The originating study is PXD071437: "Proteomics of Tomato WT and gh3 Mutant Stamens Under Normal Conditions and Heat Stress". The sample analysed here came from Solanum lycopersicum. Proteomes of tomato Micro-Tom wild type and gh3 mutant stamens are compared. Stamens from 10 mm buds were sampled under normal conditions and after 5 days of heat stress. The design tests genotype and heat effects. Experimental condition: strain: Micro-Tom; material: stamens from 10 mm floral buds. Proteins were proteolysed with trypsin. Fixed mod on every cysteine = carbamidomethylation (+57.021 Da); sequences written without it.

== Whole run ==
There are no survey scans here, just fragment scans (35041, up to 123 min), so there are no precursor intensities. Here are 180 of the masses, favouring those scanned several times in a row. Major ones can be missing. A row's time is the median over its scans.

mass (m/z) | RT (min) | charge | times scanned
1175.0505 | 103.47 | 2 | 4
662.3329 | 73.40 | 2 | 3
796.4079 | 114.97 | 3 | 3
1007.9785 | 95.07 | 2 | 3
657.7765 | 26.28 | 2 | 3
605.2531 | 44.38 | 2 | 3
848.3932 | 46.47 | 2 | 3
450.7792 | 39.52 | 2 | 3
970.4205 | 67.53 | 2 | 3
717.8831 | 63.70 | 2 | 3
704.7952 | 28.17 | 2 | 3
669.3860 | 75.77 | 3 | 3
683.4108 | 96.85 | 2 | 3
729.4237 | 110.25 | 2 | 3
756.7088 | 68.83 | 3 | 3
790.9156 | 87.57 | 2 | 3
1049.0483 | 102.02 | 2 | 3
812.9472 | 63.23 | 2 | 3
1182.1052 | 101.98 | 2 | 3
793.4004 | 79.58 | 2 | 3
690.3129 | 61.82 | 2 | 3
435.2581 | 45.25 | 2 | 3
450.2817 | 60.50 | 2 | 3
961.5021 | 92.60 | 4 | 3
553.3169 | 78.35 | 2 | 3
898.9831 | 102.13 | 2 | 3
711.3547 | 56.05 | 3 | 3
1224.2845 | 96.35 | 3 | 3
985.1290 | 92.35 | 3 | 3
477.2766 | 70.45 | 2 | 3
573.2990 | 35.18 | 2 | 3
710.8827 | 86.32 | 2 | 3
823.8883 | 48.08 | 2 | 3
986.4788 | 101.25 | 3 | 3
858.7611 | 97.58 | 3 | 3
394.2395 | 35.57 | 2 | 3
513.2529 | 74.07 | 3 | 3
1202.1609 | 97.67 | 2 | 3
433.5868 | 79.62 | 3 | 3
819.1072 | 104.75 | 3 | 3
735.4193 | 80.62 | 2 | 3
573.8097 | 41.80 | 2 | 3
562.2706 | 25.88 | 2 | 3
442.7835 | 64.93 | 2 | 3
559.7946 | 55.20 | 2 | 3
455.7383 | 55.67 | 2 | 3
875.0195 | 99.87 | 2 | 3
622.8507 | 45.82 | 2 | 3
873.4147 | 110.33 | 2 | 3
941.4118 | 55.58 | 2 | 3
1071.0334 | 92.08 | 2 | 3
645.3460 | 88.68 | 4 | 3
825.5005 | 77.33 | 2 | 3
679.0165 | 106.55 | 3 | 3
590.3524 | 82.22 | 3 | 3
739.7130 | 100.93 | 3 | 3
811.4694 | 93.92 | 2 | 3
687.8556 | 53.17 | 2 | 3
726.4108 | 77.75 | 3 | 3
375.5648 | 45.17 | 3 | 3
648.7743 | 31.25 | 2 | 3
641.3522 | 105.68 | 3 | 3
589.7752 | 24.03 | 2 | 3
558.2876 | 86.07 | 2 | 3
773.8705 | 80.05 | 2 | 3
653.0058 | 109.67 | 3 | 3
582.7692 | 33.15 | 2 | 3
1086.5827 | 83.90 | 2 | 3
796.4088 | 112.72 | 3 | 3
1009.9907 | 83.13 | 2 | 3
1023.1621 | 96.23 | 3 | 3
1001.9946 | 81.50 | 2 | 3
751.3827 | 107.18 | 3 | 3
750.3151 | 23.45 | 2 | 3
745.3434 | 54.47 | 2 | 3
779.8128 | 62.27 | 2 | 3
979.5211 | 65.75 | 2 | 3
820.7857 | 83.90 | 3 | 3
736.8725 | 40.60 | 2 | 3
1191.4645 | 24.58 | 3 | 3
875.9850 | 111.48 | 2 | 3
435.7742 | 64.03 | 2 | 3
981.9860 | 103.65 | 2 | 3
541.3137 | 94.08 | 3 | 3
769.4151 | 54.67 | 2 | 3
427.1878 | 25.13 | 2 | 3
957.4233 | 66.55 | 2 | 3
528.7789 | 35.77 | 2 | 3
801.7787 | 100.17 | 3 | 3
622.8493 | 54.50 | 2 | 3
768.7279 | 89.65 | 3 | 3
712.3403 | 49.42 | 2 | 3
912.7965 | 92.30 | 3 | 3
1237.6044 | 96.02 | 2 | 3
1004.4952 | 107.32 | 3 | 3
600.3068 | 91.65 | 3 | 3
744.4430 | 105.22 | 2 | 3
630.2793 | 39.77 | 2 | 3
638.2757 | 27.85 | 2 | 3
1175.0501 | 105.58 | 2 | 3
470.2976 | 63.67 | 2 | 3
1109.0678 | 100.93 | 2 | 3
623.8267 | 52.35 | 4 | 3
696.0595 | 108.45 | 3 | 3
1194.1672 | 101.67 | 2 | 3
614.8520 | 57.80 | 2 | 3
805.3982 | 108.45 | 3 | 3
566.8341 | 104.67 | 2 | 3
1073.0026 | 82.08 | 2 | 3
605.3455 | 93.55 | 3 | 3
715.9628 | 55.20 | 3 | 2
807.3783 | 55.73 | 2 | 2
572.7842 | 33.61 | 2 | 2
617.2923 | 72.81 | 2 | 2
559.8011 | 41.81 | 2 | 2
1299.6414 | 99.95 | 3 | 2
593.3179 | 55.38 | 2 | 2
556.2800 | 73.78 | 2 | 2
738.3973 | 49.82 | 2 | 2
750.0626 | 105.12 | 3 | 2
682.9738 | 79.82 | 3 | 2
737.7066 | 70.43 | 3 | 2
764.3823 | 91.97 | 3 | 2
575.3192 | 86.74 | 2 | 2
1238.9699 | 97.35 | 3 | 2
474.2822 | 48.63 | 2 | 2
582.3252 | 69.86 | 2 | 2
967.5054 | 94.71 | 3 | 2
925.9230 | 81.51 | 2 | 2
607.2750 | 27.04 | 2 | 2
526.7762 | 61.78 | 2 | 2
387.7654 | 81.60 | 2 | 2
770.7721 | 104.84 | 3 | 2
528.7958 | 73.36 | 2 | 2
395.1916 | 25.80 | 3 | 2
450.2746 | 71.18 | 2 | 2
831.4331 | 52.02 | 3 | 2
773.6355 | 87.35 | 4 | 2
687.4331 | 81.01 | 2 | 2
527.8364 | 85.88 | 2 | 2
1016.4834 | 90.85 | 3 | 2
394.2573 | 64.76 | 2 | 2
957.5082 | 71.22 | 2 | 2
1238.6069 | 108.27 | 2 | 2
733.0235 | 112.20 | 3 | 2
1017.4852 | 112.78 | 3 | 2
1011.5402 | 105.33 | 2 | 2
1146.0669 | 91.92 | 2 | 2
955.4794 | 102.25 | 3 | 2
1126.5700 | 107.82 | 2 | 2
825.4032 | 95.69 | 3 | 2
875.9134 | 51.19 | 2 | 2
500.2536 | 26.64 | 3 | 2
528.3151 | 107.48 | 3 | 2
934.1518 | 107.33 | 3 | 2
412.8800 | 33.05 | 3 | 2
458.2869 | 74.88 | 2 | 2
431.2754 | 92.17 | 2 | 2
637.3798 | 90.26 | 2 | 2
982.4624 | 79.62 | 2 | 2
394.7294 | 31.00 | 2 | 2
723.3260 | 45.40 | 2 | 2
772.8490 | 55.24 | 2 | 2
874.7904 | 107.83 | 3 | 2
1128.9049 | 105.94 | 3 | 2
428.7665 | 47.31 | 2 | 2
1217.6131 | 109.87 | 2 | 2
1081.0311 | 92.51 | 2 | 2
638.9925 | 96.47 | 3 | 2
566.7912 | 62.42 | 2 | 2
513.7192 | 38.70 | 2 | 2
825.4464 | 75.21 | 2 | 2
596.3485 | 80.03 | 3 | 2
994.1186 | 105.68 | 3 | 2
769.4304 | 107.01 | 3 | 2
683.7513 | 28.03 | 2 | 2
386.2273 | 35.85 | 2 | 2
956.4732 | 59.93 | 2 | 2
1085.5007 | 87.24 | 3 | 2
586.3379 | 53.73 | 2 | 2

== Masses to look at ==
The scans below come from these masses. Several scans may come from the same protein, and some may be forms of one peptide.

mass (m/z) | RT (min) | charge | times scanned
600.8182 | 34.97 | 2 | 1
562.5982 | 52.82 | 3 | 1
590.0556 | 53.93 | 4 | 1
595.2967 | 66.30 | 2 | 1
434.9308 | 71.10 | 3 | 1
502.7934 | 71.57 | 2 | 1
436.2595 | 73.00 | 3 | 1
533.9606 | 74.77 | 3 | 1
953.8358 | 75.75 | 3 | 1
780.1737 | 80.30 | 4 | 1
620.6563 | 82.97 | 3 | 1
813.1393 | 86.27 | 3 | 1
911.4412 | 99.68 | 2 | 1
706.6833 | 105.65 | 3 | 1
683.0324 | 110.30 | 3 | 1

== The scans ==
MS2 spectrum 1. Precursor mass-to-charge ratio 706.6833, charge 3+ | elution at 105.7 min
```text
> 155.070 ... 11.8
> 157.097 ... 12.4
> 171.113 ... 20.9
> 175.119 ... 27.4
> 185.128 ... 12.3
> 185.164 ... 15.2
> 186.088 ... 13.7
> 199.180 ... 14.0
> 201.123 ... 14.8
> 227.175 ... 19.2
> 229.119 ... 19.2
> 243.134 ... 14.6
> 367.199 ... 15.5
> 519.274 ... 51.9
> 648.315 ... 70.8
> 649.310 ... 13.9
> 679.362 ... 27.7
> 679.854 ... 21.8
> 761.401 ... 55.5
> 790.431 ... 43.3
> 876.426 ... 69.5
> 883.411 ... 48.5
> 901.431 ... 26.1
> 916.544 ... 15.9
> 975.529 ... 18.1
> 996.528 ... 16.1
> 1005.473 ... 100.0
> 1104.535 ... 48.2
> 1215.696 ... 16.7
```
Candidate peptides:
* VAVEGQSETIVEDIENMVR (confident)
Peak identities:
y1 175.119
y4 519.274
y5 648.315
y6 761.401
y7 876.426
y8 1005.473
y9 1104.535
b2 171.113
b9 901.431
b9-H2O 883.411
internal GQ 186.088
internal VE-CO 201.123
internal VE 229.119
internal IE 243.134

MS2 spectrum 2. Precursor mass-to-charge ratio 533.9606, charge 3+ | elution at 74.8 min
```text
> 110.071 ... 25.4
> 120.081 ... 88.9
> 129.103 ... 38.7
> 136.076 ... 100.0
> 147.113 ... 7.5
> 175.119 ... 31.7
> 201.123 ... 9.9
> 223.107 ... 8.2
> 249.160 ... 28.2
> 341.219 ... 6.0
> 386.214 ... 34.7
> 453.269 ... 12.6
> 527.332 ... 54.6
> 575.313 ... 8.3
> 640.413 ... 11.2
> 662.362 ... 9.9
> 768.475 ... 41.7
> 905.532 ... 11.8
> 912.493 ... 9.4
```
Candidate peptides:
* IYGVFDHQLPAALR (probable)
Peak identities:
y1 175.119
y5 527.332
y6 640.413
y7 768.475
y8 905.532
y8++ 453.269
y12++ 662.362
y10-H2O++ 575.313
a2 249.160
immonium H 110.071
immonium F 120.081
immonium Y 136.076

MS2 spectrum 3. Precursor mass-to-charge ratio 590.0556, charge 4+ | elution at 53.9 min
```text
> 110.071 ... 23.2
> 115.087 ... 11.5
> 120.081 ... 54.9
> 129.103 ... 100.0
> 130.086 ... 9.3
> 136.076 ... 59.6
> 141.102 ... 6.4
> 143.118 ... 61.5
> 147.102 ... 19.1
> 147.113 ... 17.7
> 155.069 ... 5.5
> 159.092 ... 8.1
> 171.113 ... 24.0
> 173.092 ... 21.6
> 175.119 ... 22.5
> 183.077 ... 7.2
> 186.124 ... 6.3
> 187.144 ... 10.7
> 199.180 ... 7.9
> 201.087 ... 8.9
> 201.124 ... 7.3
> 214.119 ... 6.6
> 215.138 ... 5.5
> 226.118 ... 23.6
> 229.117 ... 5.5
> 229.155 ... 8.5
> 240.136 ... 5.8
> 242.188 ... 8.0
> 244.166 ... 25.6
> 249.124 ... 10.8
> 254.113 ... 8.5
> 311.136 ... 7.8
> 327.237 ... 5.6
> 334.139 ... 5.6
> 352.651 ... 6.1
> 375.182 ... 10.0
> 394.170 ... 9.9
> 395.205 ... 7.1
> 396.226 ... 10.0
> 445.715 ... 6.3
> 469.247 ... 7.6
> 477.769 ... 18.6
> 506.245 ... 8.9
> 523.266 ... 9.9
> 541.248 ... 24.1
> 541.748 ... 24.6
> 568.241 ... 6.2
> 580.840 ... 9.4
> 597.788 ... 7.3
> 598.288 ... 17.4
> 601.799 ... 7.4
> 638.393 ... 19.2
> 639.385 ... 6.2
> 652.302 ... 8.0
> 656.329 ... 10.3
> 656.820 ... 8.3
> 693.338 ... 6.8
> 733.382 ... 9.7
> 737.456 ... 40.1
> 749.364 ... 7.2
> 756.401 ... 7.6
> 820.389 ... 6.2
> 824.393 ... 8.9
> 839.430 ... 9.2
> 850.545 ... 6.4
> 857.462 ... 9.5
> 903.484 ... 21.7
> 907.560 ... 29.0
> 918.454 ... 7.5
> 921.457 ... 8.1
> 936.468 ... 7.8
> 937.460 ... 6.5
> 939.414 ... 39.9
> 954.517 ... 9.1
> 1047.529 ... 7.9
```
Candidate peptides:
* KVVSEADGYQPHLIAPEQGYR (probable)
Peak identities:
y1 175.119
y3 395.205
y4 523.266
y5 652.302
y6 749.364
y6++ 375.182
y7 820.389
b3 327.237
b12++ 656.329
y4-NH3 506.245
immonium H 110.071
immonium Y 136.076

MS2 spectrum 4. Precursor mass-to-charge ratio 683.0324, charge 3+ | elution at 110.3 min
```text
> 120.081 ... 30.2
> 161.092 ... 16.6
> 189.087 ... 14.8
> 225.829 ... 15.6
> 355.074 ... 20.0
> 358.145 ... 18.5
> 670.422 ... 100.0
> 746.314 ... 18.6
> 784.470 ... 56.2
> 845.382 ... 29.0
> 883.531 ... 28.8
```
Candidate peptides:
* STPMEYAATVIVNPLTALR (possible)
Peak identities:
y6 670.422
y7 784.470
y8 883.531
b2 189.087
a2 161.092
internal PME 358.145

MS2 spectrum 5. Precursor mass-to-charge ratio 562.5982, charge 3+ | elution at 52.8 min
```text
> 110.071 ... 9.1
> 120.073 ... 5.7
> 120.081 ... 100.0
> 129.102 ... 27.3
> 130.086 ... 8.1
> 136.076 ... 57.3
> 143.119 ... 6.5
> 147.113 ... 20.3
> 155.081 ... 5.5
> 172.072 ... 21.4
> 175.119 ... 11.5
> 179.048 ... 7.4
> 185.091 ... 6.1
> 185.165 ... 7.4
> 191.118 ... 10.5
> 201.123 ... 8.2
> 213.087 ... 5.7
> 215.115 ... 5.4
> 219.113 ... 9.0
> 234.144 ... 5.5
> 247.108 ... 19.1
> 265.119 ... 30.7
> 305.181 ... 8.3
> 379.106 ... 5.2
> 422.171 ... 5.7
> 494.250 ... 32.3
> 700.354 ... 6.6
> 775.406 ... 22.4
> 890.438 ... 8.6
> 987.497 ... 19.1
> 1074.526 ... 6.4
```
Candidate peptides:
* EYFATSPDYGHLASK (confident)
Peak identities:
y1 147.113
y2 234.144
y3 305.181
y7 775.406
y8 890.438
y9 987.497
y9++ 494.250
y10 1074.526
y1-H2O 129.102
y1-NH3 130.086
y4-NH3++ 201.123
b3-H2O 422.171
a2 265.119
internal SP 185.091
internal FA-CO 191.118
internal PD 213.087
internal FA 219.113
immonium H 110.071
immonium F 120.081
immonium Y 136.076

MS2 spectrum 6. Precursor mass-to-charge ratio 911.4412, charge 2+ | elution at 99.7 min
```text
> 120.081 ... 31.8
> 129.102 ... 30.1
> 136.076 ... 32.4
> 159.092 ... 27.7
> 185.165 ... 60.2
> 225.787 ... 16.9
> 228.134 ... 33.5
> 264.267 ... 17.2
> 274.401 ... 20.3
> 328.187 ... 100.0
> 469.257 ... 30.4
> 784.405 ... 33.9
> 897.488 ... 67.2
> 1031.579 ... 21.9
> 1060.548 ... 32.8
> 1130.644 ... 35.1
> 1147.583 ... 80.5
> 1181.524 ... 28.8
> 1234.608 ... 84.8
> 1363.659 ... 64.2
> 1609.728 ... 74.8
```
Candidate peptides:
* LVDMESSYLTVDFFR (confident)
Peak identities:
y3 469.257
y6 784.405
y7 897.488
y8 1060.548
y9 1147.583
y10 1234.608
y11 1363.659
y13 1609.728
b3 328.187
a2 185.165
immonium F 120.081
immonium Y 136.076

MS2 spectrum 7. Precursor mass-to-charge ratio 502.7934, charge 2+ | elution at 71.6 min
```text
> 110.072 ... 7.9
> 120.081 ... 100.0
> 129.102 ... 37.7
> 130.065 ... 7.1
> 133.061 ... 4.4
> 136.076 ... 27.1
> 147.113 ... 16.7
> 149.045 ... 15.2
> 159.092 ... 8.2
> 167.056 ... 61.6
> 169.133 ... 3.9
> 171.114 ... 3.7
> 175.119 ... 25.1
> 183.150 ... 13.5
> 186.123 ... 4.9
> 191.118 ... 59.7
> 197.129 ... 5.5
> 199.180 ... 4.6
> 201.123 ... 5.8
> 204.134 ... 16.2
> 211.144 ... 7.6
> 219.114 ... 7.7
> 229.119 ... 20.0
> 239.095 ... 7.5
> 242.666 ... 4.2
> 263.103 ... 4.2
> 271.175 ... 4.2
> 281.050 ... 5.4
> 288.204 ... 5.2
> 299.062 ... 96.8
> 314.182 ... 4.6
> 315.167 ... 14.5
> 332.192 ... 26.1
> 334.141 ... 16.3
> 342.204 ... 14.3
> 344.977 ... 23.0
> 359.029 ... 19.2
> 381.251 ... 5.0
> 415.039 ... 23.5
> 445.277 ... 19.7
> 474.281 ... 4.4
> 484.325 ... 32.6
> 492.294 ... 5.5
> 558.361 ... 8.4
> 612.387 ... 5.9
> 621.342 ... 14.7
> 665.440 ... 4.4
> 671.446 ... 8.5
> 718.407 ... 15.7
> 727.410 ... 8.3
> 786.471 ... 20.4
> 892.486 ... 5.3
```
Candidate peptides:
* AFDLLIQGK (confident)
Peak identities:
y1 147.113
y2 204.134
y3 332.192
y4 445.277
y5 558.361
y6 671.446
y7 786.471
b2 219.114
b3 334.141
y1-H2O 129.102
y2-H2O 186.123
y3-H2O 314.182
y3-NH3 315.167
a2 191.118
internal DLL 342.204
immonium F 120.081

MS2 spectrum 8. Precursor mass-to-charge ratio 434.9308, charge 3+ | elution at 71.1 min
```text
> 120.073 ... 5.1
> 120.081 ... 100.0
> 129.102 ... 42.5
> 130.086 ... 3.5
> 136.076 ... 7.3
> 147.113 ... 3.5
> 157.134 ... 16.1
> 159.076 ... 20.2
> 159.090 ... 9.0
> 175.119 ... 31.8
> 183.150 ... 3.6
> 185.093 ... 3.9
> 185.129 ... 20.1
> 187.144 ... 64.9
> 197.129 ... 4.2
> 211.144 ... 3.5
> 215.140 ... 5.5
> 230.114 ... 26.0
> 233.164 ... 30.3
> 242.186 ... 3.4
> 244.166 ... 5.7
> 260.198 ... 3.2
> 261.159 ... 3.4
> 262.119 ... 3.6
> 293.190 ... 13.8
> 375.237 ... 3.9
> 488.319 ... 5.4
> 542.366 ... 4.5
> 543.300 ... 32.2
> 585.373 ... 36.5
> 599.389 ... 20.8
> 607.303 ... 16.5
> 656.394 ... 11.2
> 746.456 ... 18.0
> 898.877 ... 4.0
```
Candidate peptides:
* TLTGALFGGLKPK (probable)
Peak identities:
y1 147.113
y2 244.166
y5 542.366
y6 599.389
y7 746.456
b2 215.140
y1-H2O 129.102
y1-NH3 130.086
b2-H2O 197.129
a2 187.144
internal TGA 230.114
internal FGG 262.119
immonium F 120.081

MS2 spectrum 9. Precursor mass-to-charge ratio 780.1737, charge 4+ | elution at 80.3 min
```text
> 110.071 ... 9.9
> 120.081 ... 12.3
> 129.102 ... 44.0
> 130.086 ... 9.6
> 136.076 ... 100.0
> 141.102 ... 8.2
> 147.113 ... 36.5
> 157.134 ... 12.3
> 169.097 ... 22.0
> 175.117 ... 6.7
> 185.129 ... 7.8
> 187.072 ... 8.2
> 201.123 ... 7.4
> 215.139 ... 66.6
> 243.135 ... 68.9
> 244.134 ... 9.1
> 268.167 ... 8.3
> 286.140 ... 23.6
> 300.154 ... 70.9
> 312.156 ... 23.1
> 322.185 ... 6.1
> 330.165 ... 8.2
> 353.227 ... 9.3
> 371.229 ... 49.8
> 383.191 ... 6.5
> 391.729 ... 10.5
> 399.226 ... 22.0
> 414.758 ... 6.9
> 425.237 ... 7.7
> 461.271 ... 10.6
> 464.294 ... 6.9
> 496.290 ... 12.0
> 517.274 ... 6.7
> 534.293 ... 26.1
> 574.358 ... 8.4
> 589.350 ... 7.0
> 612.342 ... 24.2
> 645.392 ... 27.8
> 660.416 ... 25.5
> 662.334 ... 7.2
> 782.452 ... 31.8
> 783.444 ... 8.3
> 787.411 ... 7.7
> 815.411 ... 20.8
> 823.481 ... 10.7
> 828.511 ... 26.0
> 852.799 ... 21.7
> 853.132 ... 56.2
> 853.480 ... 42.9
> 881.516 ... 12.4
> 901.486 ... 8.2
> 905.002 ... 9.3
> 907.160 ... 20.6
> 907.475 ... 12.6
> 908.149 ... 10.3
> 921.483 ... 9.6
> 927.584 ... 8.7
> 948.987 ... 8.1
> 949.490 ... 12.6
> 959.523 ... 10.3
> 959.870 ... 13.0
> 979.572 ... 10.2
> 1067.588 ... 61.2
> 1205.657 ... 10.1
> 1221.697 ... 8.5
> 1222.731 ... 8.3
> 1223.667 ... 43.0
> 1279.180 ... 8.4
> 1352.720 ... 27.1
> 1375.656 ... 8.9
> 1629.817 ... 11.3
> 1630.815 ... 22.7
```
Candidate peptides:
* IEGVYPVRPPLPAVGGYEGVGEVHAIGSAVK (confident)
Peak identities:
y1 147.113
y5 461.271
y6 574.358
y7 645.392
y8 782.452
y8++ 391.729
y9 881.516
y11 1067.588
y11++ 534.293
y13 1223.667
y13++ 612.342
y14 1352.720
y17 1629.817
y17++ 815.411
y20++ 948.987
y26+++ 852.799
y27+++ 907.160
b2 243.135
b3 300.154
b4 399.226
b11 1221.697
y1-H2O 129.102
y1-NH3 130.086
y13-H2O 1205.657
a2 215.139
a4 371.229
internal PA-CO 141.102
internal AI-CO 157.134
internal PA 169.097
internal AI 185.129
internal EG 187.072
internal PAV 268.167
internal EGV 286.140
internal HAI 322.185
internal PVR 353.227
internal RPPL 464.294
internal PVRPPL 660.416
immonium H 110.071
immonium Y 136.076
y26+++ M+1 853.132
y20++ M+1 949.490

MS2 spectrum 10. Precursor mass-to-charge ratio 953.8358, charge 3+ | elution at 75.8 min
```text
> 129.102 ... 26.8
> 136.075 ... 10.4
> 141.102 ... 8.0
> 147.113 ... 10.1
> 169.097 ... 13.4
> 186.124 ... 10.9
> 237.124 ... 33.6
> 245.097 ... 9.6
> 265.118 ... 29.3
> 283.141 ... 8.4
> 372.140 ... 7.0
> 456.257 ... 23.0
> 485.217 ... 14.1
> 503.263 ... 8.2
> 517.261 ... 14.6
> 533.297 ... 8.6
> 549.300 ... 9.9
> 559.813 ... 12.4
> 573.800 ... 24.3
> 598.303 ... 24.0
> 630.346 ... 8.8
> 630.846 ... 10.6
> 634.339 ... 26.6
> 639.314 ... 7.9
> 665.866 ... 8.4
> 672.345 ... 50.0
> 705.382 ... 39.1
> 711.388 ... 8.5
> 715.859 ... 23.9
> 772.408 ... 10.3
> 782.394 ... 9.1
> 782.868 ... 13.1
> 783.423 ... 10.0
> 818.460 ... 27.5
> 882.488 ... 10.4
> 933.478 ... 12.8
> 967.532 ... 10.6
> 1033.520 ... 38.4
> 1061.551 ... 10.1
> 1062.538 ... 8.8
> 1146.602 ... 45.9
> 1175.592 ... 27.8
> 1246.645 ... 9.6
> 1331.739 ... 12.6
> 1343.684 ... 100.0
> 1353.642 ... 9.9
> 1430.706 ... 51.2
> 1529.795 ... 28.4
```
Candidate peptides:
* TYVGKPNCIILAVSPANQDIATSDAIK (confident)
Peak identities:
y1 147.113
y5 533.297
y6 634.339
y7 705.382
y8 818.460
y9 933.478
y10 1061.551
y11 1175.592
y12 1246.645
y13 1343.684
y13++ 672.345
y14 1430.706
y14++ 715.859
y15 1529.795
b2 265.118
b5 549.300
b9 1033.520
b9++ 517.261
b10 1146.602
b10++ 573.800
b11++ 630.346
b12++ 665.866
y1-H2O 129.102
a2 237.124
internal PA-CO 141.102
internal PA 169.097
internal GK 186.124
internal PAN 283.141
internal PNCI 485.217
internal PNCII 598.303
internal PANQDI 639.314
internal PNCIIL 711.388
immonium Y 136.075
b11++ M+1 630.846

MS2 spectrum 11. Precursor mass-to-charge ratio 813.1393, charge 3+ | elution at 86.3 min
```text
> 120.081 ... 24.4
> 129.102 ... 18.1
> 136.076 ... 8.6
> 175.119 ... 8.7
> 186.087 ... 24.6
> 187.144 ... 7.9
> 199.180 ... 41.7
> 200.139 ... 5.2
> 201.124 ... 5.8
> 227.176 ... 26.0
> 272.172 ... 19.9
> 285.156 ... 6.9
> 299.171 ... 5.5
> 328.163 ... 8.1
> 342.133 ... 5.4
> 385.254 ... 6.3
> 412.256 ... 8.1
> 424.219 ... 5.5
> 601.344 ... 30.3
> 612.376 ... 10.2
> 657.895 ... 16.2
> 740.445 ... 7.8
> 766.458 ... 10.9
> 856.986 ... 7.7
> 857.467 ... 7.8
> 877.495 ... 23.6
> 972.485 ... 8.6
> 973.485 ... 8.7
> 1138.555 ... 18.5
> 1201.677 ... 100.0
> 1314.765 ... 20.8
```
Candidate peptides:
* LLGQVTIANGGVLPNIHQNLLPR (confident)
Peak identities:
y1 175.119
y2 272.172
y3 385.254
y6 740.445
y7 877.495
y10 1201.677
y10++ 601.344
y11 1314.765
y11++ 657.895
y16++ 856.986
b2 227.176
b4 412.256
b6 612.376
a2 199.180
internal GQ 186.087
internal VT 201.124
internal GQV 285.156
internal LGQ 299.171
internal NGGV 328.163

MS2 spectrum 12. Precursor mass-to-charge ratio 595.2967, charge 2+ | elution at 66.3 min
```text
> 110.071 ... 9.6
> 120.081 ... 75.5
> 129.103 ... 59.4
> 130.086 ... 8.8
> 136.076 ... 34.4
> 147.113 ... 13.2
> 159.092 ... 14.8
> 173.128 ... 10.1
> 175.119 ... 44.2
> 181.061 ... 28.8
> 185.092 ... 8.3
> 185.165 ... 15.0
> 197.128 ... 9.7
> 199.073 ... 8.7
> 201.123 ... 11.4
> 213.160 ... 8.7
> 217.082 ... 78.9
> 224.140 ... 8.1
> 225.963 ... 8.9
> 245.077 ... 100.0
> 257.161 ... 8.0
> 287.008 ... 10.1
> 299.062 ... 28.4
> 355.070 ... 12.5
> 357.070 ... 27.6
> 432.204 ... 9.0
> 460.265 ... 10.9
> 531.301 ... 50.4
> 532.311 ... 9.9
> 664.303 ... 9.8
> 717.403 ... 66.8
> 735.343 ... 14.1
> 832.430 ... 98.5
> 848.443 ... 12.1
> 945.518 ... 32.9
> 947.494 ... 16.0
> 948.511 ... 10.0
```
Candidate peptides:
* DEIDSVAWVR (confident)
Peak identities:
y1 175.119
y3 460.265
y4 531.301
y6 717.403
y7 832.430
y8 945.518
b2 245.077
y2-NH3 257.161
a2 217.082
immonium W 159.092

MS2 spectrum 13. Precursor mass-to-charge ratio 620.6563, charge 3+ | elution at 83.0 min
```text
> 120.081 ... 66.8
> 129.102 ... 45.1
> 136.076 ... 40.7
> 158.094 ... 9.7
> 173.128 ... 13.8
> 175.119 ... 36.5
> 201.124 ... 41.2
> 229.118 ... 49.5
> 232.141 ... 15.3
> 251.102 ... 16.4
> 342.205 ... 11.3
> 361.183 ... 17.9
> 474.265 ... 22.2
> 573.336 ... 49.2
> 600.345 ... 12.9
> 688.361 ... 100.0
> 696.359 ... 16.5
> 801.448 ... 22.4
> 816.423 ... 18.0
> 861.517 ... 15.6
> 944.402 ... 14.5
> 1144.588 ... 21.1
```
Candidate peptides:
* LDLMDKGTNALDVLEGR (confident)
Peak identities:
y1 175.119
y2 232.141
y3 361.183
y4 474.265
y5 573.336
y6 688.361
y7 801.448
y11 1144.588
y15++ 816.423
b2 229.118
b3 342.205
y1-NH3 158.094
a2 201.124

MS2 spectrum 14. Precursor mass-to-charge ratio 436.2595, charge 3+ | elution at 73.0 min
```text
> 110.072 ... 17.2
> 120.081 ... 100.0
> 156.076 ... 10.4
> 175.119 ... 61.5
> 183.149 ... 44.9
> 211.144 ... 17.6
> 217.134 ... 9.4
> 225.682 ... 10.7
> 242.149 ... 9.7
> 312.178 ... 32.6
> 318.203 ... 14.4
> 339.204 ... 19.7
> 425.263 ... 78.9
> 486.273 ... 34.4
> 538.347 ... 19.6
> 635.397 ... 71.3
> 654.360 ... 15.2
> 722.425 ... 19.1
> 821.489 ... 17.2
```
Candidate peptides:
* FPIQVSPLLHR (confident)
Peak identities:
y1 175.119
y2 312.178
y3 425.263
y4 538.347
y5 635.397
y5++ 318.203
y6 722.425
y7 821.489
b4 486.273
b6-H2O 654.360
a2 217.134
internal PI-CO 183.149
internal PI 211.144
internal IQ 242.149
internal PIQ 339.204
immonium H 110.072
immonium F 120.081

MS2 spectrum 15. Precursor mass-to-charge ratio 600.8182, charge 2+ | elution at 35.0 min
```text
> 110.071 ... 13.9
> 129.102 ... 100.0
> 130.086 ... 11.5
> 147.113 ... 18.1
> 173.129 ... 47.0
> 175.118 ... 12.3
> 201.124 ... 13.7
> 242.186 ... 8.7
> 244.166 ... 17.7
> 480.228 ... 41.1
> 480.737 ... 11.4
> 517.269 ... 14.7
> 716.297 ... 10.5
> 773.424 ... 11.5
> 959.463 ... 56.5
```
Candidate peptides:
* KLPQEMETPK (probable)
Peak identities:
y1 147.113
y2 244.166
y8++ 480.228
b2 242.186
y1-H2O 129.102
y1-NH3 130.086
internal PQEMET 716.297

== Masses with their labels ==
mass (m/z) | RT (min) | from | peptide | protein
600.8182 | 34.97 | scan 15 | KLPQEMETPK | Dynamin-related protein 1E (A0A3Q7EJ96)
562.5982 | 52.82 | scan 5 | EYFATSPDYGHLASK | Dynamin-related protein 1E (A0A3Q7EJ96)
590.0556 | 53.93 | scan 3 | KVVSEADGYQPHLIAPEQGYR | Dynamin-related protein 1E (A0A3Q7EJ96)
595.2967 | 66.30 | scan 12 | DEIDSVAWVR | Dynamin-related protein 1E (A0A3Q7EJ96)
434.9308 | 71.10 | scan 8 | TLTGALFGGLKPK | Enoyl reductase (ER) domain-containing protein (A0A3Q7GCB4)
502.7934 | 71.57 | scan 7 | AFDLLIQGK | Enoyl reductase (ER) domain-containing protein (A0A3Q7GCB4)
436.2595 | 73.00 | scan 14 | FPIQVSPLLHR | Enoyl reductase (ER) domain-containing protein (A0A3Q7GCB4)
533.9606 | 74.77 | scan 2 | IYGVFDHQLPAALR | a variant or close relative of Dynamin-related protein 1E (A0A3Q7EJ96)
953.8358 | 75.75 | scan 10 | TYVGKPNCIILAVSPANQDIATSDAIK | Dynamin-related protein 1E (A0A3Q7EJ96)
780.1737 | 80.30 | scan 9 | IEGVYPVRPPLPAVGGYEGVGEVHAIGSAVK | Enoyl-[acyl-carrier-protein] reductase, mitochondrial (A0A3Q7J1Y4)
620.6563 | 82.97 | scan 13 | LDLMDKGTNALDVLEGR | Dynamin-related protein 1E (A0A3Q7EJ96)
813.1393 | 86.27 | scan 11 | LLGQVTIANGGVLPNIHQNLLPR | Histone H2A (A0A3Q7FES6)
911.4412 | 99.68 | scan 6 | LVDMESSYLTVDFFR | Dynamin-related protein 1E (A0A3Q7EJ96)
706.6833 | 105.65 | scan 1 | VAVEGQSETIVEDIENMVR | Dynamin-related protein 1E (A0A3Q7EJ96)
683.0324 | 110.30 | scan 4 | STPMEYAATVIVNPLTALR (uncertain) | Enoyl-[acyl-carrier-protein] reductase, mitochondrial (A0A3Q7J1Y4), if the peptide is right

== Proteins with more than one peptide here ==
- Scans 1, 2, 3, 5, 6, 10, 12, 13 and 15: 9 peptides of Dynamin-related protein 1E (A0A3Q7EJ96) or of its close relatives.
- Scans 7, 8 and 14: 3 peptides of Enoyl reductase (ER) domain-containing protein (A0A3Q7GCB4). These scans cover residues 123-133, 325-337 and 370-378 of its 764 residues.